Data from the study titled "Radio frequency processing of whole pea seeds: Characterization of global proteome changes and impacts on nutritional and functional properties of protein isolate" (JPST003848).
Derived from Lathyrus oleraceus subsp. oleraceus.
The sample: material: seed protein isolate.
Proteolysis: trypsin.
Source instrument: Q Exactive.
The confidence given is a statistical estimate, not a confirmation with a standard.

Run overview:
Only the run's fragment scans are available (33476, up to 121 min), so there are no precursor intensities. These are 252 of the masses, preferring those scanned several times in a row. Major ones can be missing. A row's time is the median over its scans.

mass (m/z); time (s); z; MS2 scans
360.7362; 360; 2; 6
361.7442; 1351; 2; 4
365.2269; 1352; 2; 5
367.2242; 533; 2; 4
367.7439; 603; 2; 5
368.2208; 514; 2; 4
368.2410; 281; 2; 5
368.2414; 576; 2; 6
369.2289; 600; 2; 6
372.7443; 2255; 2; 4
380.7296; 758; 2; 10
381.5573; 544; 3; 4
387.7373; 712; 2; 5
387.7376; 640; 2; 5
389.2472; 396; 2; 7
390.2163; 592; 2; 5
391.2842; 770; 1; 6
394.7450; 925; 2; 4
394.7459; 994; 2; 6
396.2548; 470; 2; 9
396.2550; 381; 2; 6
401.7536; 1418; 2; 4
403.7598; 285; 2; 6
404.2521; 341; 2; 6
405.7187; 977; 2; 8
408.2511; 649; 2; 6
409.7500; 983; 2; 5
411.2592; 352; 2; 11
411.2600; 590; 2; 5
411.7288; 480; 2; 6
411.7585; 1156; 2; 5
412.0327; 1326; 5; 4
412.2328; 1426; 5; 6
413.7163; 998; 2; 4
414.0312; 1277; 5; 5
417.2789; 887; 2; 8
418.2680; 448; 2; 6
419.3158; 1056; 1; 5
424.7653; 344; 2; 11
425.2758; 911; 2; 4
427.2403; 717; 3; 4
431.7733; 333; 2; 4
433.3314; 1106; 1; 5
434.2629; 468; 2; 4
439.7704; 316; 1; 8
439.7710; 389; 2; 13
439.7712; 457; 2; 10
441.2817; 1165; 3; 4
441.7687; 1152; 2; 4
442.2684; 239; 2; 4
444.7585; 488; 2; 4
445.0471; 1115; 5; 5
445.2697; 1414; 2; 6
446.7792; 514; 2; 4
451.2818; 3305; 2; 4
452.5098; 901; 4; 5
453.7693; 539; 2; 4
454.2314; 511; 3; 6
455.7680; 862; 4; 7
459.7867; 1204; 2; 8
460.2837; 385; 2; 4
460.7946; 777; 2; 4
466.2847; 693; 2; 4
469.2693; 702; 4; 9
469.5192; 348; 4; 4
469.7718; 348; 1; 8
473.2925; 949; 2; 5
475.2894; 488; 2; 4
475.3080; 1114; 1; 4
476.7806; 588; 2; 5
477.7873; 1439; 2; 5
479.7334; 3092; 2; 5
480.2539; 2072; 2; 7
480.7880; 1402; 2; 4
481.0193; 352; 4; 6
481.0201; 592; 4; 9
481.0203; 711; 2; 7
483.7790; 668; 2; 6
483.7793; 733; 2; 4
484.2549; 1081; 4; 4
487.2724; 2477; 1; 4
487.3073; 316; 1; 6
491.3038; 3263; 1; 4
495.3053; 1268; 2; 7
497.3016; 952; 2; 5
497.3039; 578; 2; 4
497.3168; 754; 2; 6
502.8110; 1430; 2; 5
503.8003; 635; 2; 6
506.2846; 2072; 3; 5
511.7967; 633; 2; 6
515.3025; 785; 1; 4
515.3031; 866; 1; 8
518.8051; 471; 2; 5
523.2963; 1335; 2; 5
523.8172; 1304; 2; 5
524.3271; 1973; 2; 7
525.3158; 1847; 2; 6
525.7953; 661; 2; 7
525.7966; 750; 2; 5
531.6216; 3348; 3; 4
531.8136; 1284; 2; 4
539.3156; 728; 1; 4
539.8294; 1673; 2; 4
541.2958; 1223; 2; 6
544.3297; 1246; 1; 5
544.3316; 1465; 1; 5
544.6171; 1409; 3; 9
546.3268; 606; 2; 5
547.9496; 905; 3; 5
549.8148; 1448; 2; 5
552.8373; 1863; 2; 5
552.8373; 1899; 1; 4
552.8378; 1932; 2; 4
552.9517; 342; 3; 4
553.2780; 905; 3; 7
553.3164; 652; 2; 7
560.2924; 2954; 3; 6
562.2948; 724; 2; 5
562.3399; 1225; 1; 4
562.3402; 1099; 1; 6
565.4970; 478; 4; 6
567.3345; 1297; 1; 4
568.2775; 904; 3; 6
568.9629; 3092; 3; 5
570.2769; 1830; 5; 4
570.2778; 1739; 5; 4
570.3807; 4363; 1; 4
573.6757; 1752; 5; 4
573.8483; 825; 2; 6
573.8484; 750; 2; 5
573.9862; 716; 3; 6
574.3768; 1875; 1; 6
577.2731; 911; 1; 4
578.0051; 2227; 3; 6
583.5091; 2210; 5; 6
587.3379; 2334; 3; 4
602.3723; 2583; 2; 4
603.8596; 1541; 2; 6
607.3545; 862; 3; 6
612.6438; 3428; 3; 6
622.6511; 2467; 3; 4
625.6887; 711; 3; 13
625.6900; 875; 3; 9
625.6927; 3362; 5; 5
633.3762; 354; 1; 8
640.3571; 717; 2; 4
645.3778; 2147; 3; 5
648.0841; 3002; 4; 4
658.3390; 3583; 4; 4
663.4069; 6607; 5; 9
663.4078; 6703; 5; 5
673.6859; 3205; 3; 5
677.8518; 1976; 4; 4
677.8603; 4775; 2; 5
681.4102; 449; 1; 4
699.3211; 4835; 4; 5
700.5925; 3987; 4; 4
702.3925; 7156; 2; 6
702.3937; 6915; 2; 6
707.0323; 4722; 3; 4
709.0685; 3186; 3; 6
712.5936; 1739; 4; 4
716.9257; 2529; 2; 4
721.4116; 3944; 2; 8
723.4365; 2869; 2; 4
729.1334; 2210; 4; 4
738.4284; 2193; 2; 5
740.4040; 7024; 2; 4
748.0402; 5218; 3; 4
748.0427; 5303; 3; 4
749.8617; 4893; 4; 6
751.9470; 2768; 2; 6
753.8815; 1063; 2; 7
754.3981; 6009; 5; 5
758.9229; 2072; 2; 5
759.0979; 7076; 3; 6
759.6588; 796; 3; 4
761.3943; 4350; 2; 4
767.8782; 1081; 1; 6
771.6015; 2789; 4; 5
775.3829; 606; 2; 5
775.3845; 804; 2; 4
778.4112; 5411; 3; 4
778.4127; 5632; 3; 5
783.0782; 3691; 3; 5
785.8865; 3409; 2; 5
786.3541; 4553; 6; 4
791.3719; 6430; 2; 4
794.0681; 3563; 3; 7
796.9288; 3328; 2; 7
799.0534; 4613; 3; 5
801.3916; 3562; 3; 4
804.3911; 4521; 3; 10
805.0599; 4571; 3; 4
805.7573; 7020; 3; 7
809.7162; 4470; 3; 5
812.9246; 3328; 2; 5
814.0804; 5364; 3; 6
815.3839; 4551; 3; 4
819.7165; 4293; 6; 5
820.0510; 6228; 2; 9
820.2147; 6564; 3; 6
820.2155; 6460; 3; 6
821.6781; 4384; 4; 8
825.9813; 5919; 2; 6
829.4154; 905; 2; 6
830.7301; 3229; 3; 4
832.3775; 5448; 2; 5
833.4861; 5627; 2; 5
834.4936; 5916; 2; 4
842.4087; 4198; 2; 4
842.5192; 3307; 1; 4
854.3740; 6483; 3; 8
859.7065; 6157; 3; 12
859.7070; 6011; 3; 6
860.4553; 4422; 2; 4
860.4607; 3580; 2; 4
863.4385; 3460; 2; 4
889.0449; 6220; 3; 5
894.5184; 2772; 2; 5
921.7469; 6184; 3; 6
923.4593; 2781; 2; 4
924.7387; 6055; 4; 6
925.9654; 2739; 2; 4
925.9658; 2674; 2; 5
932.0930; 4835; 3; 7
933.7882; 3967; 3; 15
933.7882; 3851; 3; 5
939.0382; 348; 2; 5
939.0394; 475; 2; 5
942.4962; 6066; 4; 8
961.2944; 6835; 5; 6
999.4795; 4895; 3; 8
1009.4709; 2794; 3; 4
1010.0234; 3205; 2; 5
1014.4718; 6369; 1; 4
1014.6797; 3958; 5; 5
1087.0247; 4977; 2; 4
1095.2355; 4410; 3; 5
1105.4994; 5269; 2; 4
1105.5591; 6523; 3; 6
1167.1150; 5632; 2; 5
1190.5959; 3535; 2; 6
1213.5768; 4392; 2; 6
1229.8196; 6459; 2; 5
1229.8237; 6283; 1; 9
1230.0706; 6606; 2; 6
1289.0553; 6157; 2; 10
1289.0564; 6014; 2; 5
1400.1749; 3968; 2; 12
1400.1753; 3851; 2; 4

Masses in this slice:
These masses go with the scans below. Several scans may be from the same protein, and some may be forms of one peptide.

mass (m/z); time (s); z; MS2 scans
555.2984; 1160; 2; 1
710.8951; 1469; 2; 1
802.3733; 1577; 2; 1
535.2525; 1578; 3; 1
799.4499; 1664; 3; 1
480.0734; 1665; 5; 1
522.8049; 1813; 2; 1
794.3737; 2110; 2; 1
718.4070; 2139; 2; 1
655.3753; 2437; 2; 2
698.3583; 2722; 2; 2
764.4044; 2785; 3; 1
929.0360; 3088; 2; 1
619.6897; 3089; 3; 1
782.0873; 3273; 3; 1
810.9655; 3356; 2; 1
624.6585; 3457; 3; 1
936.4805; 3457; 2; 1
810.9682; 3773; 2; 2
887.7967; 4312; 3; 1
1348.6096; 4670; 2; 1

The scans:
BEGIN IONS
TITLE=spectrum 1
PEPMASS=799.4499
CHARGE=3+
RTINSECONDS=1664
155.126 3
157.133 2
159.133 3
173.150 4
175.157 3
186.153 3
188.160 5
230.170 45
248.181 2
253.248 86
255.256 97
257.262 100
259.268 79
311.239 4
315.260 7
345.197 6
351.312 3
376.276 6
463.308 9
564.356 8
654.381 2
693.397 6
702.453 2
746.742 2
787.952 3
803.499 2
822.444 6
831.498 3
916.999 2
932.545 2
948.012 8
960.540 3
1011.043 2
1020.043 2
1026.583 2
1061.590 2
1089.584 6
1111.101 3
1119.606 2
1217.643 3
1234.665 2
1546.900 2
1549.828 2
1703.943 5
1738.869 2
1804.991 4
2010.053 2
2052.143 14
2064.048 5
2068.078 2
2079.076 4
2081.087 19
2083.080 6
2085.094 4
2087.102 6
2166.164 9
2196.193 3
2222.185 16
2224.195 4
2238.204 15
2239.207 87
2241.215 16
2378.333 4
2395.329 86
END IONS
Best hit: [TMT6plex]-K[TMT6plex]DEEEQK[TMT6plex]EMWK[TMT6plex] 85%; or [TMT6plex]-DK[TMT6plex]EEEQK[TMT6plex]EMWK[TMT6plex] 5%
These differ by one swap of neighbours.
Fragment matches (best match):
230.170 tag ion
376.276 y1
693.397 y3
822.444 y4
1089.584 b5
1703.943 b8
787.952 b7²⁺
960.540 b4
1217.643 b6
831.498 b3
932.545 a4
654.381 y6²⁺
803.499 a3
1011.043 b10²⁺
1061.590 a5
702.453 b2

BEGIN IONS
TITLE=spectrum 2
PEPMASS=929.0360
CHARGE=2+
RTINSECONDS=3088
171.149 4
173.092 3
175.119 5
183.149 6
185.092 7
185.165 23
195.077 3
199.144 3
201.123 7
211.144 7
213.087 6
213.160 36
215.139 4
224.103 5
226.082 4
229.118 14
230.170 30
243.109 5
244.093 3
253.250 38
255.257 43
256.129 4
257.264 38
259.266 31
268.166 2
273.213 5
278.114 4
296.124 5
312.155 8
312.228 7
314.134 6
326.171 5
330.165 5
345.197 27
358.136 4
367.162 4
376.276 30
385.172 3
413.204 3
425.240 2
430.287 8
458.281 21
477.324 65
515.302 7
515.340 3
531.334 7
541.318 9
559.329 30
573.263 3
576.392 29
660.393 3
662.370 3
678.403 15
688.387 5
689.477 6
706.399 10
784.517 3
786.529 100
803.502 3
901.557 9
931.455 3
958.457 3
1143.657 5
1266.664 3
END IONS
Best hit: LVVETTANQDPLVTK[TMT6plex] 99%
Fragment matches:
786.529 y5
477.324 y2
213.160 b2
376.276 y1
230.170 tag ion
576.392 y3
185.165 a2
901.557 y6
312.155 int(VET-H2O)
312.228 b3
689.477 y4
330.165 int(VET)
1143.657 y8
326.171 int(DPL)
358.136 int(NQD)
425.240 int(DPLV)

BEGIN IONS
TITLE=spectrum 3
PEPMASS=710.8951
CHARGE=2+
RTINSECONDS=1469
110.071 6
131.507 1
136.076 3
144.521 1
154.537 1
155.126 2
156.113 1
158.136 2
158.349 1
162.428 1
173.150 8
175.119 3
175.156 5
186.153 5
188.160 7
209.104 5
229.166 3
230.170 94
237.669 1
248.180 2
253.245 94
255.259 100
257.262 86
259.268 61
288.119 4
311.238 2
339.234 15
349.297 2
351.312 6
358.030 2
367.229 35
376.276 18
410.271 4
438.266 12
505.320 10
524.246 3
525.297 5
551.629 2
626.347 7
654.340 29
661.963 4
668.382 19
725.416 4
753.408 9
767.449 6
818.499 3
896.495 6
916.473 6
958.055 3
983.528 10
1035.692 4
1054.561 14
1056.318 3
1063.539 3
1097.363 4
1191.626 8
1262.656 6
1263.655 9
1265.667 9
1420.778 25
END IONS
Best hit: [TMT6plex]-HASEVYEK[TMT6plex] 99%
Fragment matches:
230.170 tag ion
367.229 b1
654.340 b4
1420.778 p
668.382 y3
376.276 y1
339.234 a1
1054.561 y7
438.266 b2
983.528 y6
505.320 y2
753.408 b5
626.347 a4
110.071 immonium H
916.473 b6
767.449 y4
896.495 y5
525.297 b3
725.416 a5
288.119 int(ASE)
410.271 a2
136.076 immonium Y

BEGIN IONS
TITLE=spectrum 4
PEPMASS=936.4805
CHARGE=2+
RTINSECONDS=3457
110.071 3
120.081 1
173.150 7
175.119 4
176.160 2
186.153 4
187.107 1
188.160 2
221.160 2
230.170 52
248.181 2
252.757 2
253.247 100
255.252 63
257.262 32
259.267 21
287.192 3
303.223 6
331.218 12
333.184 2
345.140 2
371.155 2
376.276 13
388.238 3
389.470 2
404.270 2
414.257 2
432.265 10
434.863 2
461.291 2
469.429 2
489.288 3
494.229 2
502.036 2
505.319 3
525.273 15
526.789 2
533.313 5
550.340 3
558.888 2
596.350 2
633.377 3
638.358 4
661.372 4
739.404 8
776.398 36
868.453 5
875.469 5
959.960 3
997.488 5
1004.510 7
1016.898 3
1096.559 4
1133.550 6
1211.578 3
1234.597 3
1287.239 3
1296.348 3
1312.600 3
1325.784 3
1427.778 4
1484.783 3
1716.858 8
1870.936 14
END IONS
Best hit: [+229.1629]-TTTQDVEETIC[+45.9877]K[+229.1629] 90%
Fragment matches:
230.170 tag ion
776.398 b5
525.273 y2
376.276 y1
331.218 b1
432.265 b2
739.404 y4
1004.510 b7
1133.550 b8
303.223 a1
997.488 y6
868.453 y5
533.313 b3
875.469 b6
661.372 b4
1096.559 y7
638.358 y3
1211.578 y8
505.319 a3
1234.597 b9
633.377 a4
345.140 int(TQD)
414.257 b2-H2O
404.270 a2

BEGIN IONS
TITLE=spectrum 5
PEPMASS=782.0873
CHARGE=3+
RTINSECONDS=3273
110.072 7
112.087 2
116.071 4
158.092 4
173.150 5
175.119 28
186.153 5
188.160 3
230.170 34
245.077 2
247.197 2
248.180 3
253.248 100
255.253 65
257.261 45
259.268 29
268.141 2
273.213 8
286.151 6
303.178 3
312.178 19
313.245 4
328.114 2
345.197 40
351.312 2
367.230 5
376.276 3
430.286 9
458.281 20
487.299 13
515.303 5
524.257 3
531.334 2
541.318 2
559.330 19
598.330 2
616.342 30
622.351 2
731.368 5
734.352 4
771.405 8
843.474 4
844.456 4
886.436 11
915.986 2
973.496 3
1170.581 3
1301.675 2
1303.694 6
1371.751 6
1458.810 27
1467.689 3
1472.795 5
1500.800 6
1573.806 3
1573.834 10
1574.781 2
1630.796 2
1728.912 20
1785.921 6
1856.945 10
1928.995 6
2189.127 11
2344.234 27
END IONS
Best hit: [TMT6plex]-DITPDDK[TMT6plex]QELDEALQR 95%
Fragment matches:
345.197 b1
230.170 tag ion
616.342 y5
175.119 y1
2344.234 p
1458.810 y10
1728.912 b11
458.281 b2
559.330 b3
487.299 y4
886.436 b6
1573.834 y11
430.286 a2
771.405 b5
1785.921 y13
286.151 y2-NH3
1371.751 b8
1500.800 b9
1928.995 b13
731.368 y6
1472.795 a9
158.092 y1-NH3
844.456 y7
973.496 y8
303.178 y2
598.330 y5-H2O
531.334 a3
112.087 immonium R-NH3
328.114 int(PDD)
622.351 b7²⁺
541.318 b3-H2O

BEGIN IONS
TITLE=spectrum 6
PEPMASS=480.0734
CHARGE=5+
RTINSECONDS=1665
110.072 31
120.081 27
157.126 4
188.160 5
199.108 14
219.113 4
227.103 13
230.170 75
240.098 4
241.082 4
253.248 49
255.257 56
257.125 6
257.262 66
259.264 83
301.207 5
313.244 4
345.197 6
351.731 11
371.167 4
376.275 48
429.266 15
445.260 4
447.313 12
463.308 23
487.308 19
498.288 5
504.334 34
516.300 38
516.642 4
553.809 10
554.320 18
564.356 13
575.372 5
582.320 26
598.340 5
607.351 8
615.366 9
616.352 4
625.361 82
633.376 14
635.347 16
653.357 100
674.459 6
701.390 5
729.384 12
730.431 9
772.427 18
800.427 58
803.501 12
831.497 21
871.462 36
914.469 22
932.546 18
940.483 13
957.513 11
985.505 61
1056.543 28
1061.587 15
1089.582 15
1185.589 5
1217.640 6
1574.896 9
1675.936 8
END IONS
The same neutral mass as scan 1, at another charge and at about the same time. The peaks in common include that scan's b3, b5, b6 and y1.
Best hit: [TMT6plex]-K[TMT6plex]DEEEQK[TMT6plex]EMWK[TMT6plex] 90%
Fragment matches:
230.170 tag ion
376.275 y1
831.497 b3
1061.587 a5
1089.582 b5
803.501 a3
351.731 b2²⁺
1574.896 b7
1217.640 b6
674.459 a2

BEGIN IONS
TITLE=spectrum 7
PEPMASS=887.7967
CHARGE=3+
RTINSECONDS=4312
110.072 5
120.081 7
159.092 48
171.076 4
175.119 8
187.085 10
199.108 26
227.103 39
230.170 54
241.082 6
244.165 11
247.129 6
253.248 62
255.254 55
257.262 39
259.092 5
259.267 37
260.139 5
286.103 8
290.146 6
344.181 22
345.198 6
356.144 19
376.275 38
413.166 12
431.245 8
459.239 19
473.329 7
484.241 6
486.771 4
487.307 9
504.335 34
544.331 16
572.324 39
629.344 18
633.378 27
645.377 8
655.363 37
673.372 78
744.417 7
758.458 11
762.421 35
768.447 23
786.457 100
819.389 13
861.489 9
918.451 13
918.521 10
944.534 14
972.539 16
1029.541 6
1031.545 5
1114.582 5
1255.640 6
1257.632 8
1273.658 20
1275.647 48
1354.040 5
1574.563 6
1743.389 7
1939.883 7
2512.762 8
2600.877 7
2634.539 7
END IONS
Best hit: [TMT6plex]-DNLTLWTSDIPEEGVEEQK[TMT6plex] 99%
Fragment matches:
786.457 b5
673.372 b4
230.170 tag ion
1275.647 b9
159.092 immonium W
572.324 b3
227.103 int(PE)
376.275 y1
655.363 b4-H2O
762.421 y4
504.335 y2
633.378 y3
199.108 int(PE-CO)
768.447 b5-H2O
1273.658 y9
459.239 b2
356.144 int(PEE)
972.539 b6
544.331 a3
413.166 int(PEEG)
758.458 a5
487.307 y2-NH3
861.489 y5
1257.632 b9-H2O
645.377 a4
431.245 y5²⁺
744.417 y4-H2O
345.198 b1
241.082 int(EE-H2O)
1029.541 y7-H2O
1255.640 y9-H2O
259.092 int(EE)

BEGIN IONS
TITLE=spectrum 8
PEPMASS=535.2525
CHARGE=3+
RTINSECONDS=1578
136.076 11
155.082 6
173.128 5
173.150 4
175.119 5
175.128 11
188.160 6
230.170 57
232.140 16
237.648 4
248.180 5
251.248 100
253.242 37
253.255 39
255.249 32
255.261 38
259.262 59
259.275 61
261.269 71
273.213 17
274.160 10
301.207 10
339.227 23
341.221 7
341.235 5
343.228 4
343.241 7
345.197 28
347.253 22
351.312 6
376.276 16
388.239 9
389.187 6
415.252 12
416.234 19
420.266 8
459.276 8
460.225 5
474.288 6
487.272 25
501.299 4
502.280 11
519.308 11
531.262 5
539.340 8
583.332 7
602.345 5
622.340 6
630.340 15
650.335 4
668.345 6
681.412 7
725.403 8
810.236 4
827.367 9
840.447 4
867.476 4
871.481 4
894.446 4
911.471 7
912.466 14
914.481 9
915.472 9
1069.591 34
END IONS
Best hit: [TMT6plex]-ANSQM[Oxidation]PGYYDGR 90%
Fragment matches:
230.170 tag ion
273.213 a1
232.140 y2
630.340 b4
415.252 b2
136.076 immonium Y
502.280 b3
301.207 b1
827.367 y7
474.288 a3
175.119 y1
602.345 a4

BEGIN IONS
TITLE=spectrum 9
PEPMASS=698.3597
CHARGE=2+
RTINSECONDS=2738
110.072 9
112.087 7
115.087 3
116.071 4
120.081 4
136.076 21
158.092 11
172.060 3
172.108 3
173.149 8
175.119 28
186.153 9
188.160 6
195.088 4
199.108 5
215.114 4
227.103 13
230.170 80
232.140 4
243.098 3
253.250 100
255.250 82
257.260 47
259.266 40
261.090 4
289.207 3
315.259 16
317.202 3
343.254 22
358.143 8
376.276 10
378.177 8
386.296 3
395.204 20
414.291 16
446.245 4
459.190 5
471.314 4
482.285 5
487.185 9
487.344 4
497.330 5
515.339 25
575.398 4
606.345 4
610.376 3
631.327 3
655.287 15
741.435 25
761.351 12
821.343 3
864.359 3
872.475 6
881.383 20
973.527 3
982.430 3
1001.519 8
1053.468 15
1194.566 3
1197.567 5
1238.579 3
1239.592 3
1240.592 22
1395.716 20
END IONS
Best hit: [TMT6plex]-LATPEMEYGR 99%
Fragment matches:
230.170 tag ion
175.119 y1
515.339 b3
741.435 b5
343.254 b1
136.076 immonium Y
395.204 y3
881.383 y7
1395.716 p
315.259 a1
414.291 b2
1053.468 y9
655.287 y5
158.092 y1-NH3
487.185 int(PEME)
378.177 y3-NH3
358.143 int(PEM)
1001.519 b7
112.087 immonium R-NH3
872.475 b6
497.330 b3-H2O
459.190 int(TPEM)
215.114 y2-NH3
232.140 y2
487.344 a3
386.296 a2
864.359 y7-NH3
982.430 y8
973.527 a7

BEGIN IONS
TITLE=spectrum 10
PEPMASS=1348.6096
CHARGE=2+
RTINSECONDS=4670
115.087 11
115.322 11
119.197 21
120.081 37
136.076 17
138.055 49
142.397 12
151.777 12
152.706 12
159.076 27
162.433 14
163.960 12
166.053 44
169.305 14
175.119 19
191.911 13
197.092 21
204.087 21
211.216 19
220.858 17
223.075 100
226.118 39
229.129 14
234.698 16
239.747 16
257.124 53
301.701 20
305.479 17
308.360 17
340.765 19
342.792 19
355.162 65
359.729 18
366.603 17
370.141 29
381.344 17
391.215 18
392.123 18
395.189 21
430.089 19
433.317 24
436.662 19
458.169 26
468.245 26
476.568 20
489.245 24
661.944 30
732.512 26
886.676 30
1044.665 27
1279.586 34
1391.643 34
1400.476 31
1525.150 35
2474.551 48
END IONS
Best hit: no confident match

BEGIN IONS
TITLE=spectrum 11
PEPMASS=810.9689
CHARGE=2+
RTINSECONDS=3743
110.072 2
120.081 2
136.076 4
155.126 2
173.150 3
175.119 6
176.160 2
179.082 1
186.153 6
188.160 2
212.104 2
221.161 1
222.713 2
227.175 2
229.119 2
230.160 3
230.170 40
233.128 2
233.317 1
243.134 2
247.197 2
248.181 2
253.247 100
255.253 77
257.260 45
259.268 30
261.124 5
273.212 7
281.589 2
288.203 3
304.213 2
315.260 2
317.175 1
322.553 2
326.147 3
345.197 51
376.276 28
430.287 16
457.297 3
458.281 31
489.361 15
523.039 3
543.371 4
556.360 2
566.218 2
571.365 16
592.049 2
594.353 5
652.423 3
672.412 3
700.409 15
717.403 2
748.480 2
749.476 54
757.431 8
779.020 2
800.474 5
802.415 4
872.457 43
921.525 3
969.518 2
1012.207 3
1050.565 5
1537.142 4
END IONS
Best hit: [TMT6plex]-DLLEGDPYLK[TMT6plex] 50%; or [TMT6plex]-DILEGDPYLK[TMT6plex] 50%
I/L variants: identical fragment masses.
Fragment matches (best match):
749.476 y4
345.197 b1
872.457 b6
230.170 tag ion
458.281 b2
376.276 y1
571.365 b3
430.287 a2
700.409 b4
489.361 y2
757.431 b5
261.124 int(PY)
1050.565 y7
136.076 immonium Y
543.371 a3
652.423 y3
672.412 a4
921.525 y6
969.518 b7
233.128 int(PY-CO)
243.134 int(LE)
227.175 int(LL)

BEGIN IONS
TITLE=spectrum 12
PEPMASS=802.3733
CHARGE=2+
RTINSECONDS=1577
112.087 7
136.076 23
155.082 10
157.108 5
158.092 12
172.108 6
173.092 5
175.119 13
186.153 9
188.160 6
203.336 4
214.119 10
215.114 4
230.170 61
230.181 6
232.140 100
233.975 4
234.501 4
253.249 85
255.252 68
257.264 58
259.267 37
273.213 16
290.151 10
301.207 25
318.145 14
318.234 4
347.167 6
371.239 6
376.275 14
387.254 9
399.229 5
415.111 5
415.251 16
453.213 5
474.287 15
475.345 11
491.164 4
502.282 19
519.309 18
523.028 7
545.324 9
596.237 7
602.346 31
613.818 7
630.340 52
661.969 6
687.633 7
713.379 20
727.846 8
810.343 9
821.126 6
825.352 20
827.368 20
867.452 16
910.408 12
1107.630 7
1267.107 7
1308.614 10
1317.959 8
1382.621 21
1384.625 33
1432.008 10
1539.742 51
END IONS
The same neutral mass as scan 8, in a different charge state and at about the same time. Recurring here: that scan's b1, b2, b3, b4, y1, y2 and y7.
Best hit: [TMT6plex]-ANSQM[Oxidation]PGYYDGR 99%
Fragment matches:
232.140 y2
230.170 tag ion
630.340 b4
602.346 a4
301.207 b1
136.076 immonium Y
713.379 b5-CH4SO
827.368 y7
502.282 b3
273.213 a1
867.452 b7-CH4SO
415.251 b2
474.287 a3
318.145 int(PGY)
175.119 y1
158.092 y1-NH3
910.408 y8-CH4SO
1308.614 b10-CH4SO
387.254 a2
810.343 y7-NH3
112.087 immonium R-NH3
596.237 int(PGYYD)
347.167 y3
157.108 y1-H2O
215.114 y2-NH3

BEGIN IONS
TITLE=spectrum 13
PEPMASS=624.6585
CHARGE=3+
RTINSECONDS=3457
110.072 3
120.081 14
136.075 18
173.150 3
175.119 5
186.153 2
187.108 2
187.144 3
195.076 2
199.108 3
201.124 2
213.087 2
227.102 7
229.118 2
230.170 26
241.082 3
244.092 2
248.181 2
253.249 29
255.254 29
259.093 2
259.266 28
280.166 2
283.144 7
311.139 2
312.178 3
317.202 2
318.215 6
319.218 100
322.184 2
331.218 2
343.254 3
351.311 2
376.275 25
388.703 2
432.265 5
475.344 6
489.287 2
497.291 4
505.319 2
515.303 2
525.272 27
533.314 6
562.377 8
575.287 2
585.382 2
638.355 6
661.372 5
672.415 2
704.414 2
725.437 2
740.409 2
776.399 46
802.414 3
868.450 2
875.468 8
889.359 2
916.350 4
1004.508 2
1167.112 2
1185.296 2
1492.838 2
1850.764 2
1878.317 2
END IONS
Same neutral mass as scan 4, at another charge and at about the same time. Recurring here: that scan's b4, b5, b6, b7, y1, y2, y3 and y5.
Best hit: [+229.1629]-TTTQDVEETIC[+45.9877]K[+229.1629] 90%
Fragment matches:
776.399 b5
525.272 y2
230.170 tag ion
376.275 y1
875.468 b6
638.355 y3
533.314 b3
432.265 b2
661.372 b4
515.303 b3-H2O
331.218 b1
1004.508 b7
505.319 a3
868.450 y5

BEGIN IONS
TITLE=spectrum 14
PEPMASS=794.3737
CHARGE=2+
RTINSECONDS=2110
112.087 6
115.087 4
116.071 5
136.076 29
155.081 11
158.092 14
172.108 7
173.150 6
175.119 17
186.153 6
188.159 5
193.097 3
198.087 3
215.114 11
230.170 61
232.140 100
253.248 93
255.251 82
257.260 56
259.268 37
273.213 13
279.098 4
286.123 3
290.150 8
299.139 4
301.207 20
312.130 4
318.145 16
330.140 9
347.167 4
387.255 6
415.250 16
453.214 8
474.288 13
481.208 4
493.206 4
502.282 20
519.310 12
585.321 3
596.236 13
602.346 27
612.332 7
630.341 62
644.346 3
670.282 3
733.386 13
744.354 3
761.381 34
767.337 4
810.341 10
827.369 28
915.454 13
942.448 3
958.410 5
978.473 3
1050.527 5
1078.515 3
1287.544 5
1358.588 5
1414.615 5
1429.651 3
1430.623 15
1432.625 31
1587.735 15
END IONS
Relative to scan 12, this peptide measures about 16.00 Da lighter. The peaks in common include scan 12's b1, b2, b3, b4, y1, y2, y3 and y7.
Best hit: [TMT6plex]-ANSQMPGYYDGR 99%
Fragment matches:
232.140 y2
630.341 b4
230.170 tag ion
761.381 b5
136.076 immonium Y
827.369 y7
602.346 a4
502.282 b3
301.207 b1
175.119 y1
415.250 b2
318.145 int(PGY)
1587.735 p
158.092 y1-NH3
273.213 a1
915.454 b7
474.288 a3
596.236 int(PGYYD)
733.386 a5
155.081 int(PG)
215.114 y2-NH3
810.341 y7-NH3
330.140 y3-NH3
612.332 b4-H2O
387.255 a2
112.087 immonium R-NH3
1287.544 y11
958.410 y8
1050.527 a8
481.208 int(PGYY)
279.098 int(YD)
347.167 y3
493.206 y4-NH3
1078.515 b8
286.123 int(MPG)
744.354 b5-NH3

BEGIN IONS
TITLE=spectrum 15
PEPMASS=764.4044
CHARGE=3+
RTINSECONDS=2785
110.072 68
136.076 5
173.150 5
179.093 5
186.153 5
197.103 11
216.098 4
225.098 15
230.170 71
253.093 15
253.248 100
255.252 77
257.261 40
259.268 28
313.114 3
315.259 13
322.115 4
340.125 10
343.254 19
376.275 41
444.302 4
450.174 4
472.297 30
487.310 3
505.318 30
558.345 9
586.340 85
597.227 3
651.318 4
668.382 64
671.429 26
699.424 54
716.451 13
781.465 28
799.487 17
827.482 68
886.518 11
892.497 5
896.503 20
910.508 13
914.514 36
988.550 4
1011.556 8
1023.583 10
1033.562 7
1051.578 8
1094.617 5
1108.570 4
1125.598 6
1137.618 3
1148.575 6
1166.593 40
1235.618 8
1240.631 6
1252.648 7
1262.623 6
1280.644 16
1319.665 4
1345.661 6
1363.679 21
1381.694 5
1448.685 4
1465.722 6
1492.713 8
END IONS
Best hit: [TMT6plex]-IENLQSHDNTEIYEK[TMT6plex] 99%
Fragment matches:
586.340 b3
230.170 tag ion
110.072 immonium H
827.482 b5
668.382 y3
699.424 b4
376.275 y1
1166.593 b8
914.514 b6
472.297 b2
505.318 y2
781.465 y4
671.429 a4
1363.679 b10-H2O
896.503 b6-H2O
343.254 b1
799.487 a5
1280.644 b9
225.098 int(SH)
253.093 int(HD)
910.508 y5
315.259 a1
886.518 a6
197.103 int(SH-CO)
340.125 int(SHD)
1023.583 a7
558.345 a3
1011.556 y6
1051.578 b7
1492.713 b11-H2O
1033.562 b7-H2O
1252.648 a9
1240.631 y8
1125.598 y7
1262.623 b9-H2O
1381.694 b10
892.497 y5-H2O
136.076 immonium Y
444.302 a2
216.098 int(QS)
1108.570 y7-NH3
322.115 int(SHD-H2O)
487.310 y2-H2O

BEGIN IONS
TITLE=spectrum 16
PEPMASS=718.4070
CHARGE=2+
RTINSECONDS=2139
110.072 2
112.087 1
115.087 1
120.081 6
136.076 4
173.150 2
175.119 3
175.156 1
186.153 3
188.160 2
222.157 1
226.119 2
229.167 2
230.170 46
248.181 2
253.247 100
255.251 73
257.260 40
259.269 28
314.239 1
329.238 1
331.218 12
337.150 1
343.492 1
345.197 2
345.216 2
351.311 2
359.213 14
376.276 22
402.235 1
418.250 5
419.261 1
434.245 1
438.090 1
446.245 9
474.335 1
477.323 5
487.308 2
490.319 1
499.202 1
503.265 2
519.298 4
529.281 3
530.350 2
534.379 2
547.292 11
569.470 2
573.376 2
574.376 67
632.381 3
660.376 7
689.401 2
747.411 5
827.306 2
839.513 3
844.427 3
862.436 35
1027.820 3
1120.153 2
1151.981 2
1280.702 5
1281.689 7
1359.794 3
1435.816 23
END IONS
Best hit: [TMT6plex]-ESTLSDPTK[TMT6plex] 99%
Fragment matches:
574.376 y3
230.170 tag ion
862.436 b6
376.276 y1
359.213 b1
331.218 a1
547.292 b3
446.245 b2
660.376 b4
418.250 a2
477.323 y2
747.411 b5
519.298 a3
529.281 b3-H2O
844.427 b6-H2O
632.381 a4
689.401 y4

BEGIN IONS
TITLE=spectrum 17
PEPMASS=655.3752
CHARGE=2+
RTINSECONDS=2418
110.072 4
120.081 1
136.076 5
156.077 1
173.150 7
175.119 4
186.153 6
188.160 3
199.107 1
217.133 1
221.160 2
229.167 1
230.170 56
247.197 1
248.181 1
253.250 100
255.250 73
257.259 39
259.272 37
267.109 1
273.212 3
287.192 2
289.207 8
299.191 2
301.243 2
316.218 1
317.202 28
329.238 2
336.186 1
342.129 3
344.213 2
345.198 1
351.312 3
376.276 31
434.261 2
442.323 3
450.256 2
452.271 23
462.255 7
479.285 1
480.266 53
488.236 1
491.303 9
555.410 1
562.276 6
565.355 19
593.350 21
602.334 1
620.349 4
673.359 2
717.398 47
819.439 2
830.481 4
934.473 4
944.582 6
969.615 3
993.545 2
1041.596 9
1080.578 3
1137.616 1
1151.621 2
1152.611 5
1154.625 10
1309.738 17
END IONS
Best hit: [TMT6plex]-SYIPEDK[TMT6plex] 99%
Fragment matches:
230.170 tag ion
480.266 b2
717.398 y4
376.276 y1
317.202 b1
452.271 a2
593.350 b3
565.355 a3
1309.738 p
491.303 y2
289.207 a1
462.255 b2-H2O
136.076 immonium Y
934.473 b6
620.349 y3
830.481 y5
342.129 int(PED)
993.545 y6
819.439 b5
602.334 y3-H2O

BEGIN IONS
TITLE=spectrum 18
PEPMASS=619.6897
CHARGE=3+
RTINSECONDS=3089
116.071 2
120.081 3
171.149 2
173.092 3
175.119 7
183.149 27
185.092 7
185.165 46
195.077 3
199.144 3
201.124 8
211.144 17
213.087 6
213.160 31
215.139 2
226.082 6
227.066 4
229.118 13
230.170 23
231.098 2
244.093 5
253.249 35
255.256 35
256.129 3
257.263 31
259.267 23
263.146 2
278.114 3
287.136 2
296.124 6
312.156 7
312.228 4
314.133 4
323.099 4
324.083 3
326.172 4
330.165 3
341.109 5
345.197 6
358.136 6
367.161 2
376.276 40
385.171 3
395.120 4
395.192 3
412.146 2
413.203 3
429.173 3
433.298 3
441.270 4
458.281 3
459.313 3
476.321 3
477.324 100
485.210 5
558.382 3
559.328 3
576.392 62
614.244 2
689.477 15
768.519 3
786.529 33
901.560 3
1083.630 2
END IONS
Same neutral mass as scan 2, at another charge and at about the same time. The peaks in common include scan 2's b2, b3, y1, y2, y3, y4, y5 and y6.
Best hit: LVVETTANQDPLVTK[TMT6plex] 99%
Fragment matches:
477.324 y2
576.392 y3
185.165 a2
376.276 y1
786.529 y5
213.160 b2
183.149 int(PL-CO)
230.170 tag ion
211.144 int(PL)
689.477 y4
229.118 int(VE)
201.124 int(VT)
312.156 int(VET-H2O)
185.092 int(DP-CO)
213.087 int(DP)
358.136 int(NQD)
244.093 int(QD)
312.228 b3
441.270 b4
326.172 int(DPL)
330.165 int(VET)
558.382 y3-H2O
199.144 int(VV)
901.560 y6
768.519 y5-H2O
173.092 int(TA)
459.313 y2-H2O
429.173 int(ANQD)
171.149 int(VV-CO)
287.136 int(TAN)
231.098 int(ET)

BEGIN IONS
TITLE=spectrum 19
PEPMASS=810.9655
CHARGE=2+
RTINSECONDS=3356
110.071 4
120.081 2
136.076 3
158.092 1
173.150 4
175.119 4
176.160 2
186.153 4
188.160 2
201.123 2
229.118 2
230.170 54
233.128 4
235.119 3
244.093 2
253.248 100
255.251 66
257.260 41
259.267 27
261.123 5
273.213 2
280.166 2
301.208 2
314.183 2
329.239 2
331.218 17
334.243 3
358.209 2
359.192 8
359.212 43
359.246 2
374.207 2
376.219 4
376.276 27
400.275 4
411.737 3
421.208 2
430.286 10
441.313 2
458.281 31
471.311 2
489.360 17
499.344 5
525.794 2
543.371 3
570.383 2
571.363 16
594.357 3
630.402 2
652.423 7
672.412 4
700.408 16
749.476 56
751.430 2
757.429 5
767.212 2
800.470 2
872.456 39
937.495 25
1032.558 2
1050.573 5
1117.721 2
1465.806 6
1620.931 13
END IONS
Best hit: [TMT6plex]-EVLEGDPYLK[TMT6plex] 99%
Fragment matches:
749.476 y4
230.170 tag ion
359.212 b1
872.456 b6
458.281 b2
376.276 y1
489.360 y2
331.218 a1
571.363 b3
700.408 b4
1620.931 p
430.286 a2
652.423 y3
261.123 int(PY)
757.429 b5
1050.573 y7
233.128 int(PY-CO)
672.412 a4
136.076 immonium Y
543.371 a3
1032.558 y7-H2O
374.207 int(PYL)
359.246 y1-NH3

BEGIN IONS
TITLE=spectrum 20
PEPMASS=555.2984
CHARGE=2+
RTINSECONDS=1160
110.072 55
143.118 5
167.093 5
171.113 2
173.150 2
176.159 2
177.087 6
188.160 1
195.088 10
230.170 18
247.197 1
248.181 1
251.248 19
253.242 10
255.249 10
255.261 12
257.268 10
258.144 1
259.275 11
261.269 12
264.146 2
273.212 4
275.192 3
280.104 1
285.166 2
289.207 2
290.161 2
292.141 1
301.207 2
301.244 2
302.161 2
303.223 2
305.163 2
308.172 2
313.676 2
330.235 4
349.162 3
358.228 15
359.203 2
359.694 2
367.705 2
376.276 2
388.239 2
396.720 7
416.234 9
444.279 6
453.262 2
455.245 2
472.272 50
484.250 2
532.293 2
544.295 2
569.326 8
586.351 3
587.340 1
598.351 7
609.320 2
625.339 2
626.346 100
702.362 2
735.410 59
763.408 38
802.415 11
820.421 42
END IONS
Best hit: [TMT6plex]-QNPGHGISA 99%
Fragment matches:
626.346 b4
735.410 a5
110.072 immonium H
472.272 b2
820.421 b6
763.408 b5
230.170 tag ion
358.228 b1
802.415 b6-H2O
195.088 int(GH)
569.326 b3
598.351 a4
177.087 y2
444.279 a2
143.118 int(GI-CO)
167.093 int(GH-CO)
330.235 a1
349.162 int(PGHG)
609.320 b4-NH3
455.245 b2-NH3
484.250 y5
171.113 int(GI)
308.172 int(HGI)
258.144 int(GIS)
292.141 int(PGH)

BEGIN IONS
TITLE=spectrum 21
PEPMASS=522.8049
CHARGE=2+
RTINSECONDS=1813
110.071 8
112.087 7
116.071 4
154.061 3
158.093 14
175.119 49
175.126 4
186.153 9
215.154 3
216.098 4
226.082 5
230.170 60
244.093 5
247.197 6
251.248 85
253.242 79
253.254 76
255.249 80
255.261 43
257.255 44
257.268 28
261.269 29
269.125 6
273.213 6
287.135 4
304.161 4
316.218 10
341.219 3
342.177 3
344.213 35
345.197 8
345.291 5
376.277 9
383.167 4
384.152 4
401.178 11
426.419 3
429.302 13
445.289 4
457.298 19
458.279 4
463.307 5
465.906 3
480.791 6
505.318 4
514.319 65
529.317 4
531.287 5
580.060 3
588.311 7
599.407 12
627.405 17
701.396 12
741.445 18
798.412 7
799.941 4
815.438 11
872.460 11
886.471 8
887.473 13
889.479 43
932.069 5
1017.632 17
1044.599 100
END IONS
Best hit: [TMT6plex]-NIGINER 99%
Fragment matches:
1044.599 p
514.319 b3
230.170 tag ion
175.119 y1
344.213 b1
457.298 b2
741.445 b5
627.405 b4
158.093 y1-NH3
429.302 a2
599.407 a4
701.396 y6
401.178 y3-NH3
316.218 a1
588.311 y5
112.087 immonium R-NH3
531.287 y4
287.135 y2-NH3
304.161 y2

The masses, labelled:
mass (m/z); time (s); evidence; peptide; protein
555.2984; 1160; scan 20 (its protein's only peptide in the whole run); [TMT6plex]-QNPGHGISA; Uncharacterized protein (A0A9D5ACI6) (rests on one peptide)
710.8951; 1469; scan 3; [TMT6plex]-HASEVYEK[TMT6plex]; Superoxide dismutase (A0A9D5AH16)
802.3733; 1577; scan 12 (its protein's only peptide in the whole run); [TMT6plex]-ANSQM[Oxidation]PGYYDGR; Ribulose bisphosphate carboxylase small subunit (A0A9D4X7I8) (rests on one peptide)
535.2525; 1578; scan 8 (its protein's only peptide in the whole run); [TMT6plex]-ANSQM[Oxidation]PGYYDGR; Ribulose bisphosphate carboxylase small subunit (A0A9D4X7I8) (rests on one peptide)
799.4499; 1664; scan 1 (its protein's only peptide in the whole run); [TMT6plex]-K[TMT6plex]DEEEQK[TMT6plex]EMWK[TMT6plex]; J domain-containing protein (A0A9D4X1S6) (rests on one peptide)
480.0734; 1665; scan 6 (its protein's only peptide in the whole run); [TMT6plex]-K[TMT6plex]DEEEQK[TMT6plex]EMWK[TMT6plex]; J domain-containing protein (A0A9D4X1S6) (rests on one peptide)
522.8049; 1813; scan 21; [TMT6plex]-NIGINER; Phosphoenolpyruvate carboxylase (P51062)
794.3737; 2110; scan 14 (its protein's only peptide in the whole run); [TMT6plex]-ANSQMPGYYDGR; Ribulose bisphosphate carboxylase small subunit (A0A9D4X7I8) (rests on one peptide)
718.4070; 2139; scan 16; [TMT6plex]-ESTLSDPTK[TMT6plex]; Variant 3, Phenylcoumaran benzylic ether reductase Betv6 (A0A9D5A9G6)
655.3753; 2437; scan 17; [TMT6plex]-SYIPEDK[TMT6plex]; Variant 3, Phenylcoumaran benzylic ether reductase Betv6 (A0A9D5A9G6)
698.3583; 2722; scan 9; [TMT6plex]-LATPEMEYGR; Phosphoenolpyruvate carboxylase (P51062)
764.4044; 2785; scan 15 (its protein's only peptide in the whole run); [TMT6plex]-IENLQSHDNTEIYEK[TMT6plex]; Importin subunit alpha (A0A9D5A8N7) (rests on one peptide)
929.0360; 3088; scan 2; LVVETTANQDPLVTK[TMT6plex]; Superoxide dismutase (A0A9D5AH16)
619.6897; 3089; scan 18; LVVETTANQDPLVTK[TMT6plex]; Superoxide dismutase (A0A9D5AH16)
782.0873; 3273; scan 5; [TMT6plex]-DITPDDK[TMT6plex]QELDEALQR; a variant or close relative of Phosphoenolpyruvate carboxylase (P51062)
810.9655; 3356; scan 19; [TMT6plex]-EVLEGDPYLK[TMT6plex]; Phosphoenolpyruvate carboxylase (P51062)
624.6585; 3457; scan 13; [+229.1629]-TTTQDVEETIC[+45.9877]K[+229.1629]; Ribosomal 40S subunit protein S13, variant 2 (A0A9D4XA52)
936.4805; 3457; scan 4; [+229.1629]-TTTQDVEETIC[+45.9877]K[+229.1629]; Ribosomal 40S subunit protein S13, variant 2 (A0A9D4XA52)
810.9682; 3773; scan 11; [TMT6plex]-DLLEGDPYLK[TMT6plex] (I or L uncertain); a variant or close relative of Phosphoenolpyruvate carboxylase (P51062)
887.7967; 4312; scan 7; [TMT6plex]-DNLTLWTSDIPEEGVEEQK[TMT6plex]; 14-3-3-like protein GF14-C (A0A9D4VKF6)
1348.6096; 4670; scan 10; unlabelled; -

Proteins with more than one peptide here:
- Scans 2, 3 and 18: 2 peptides of Superoxide dismutase (KIW84_052142, A0A9D5AH16). These scans cover residues 179-193 and 233-240 of its 243 residues.
- Scans 5, 9, 11, 19 and 21: 5 peptides of Phosphoenolpyruvate carboxylase (P51062) or of its close relatives.
- Scans 16 and 17: 2 peptides of Variant 3, Phenylcoumaran benzylic ether reductase Betv6 (KIW84_050533, A0A9D5A9G6). These scans cover residues 37-45 and 243-249 of its 310 residues.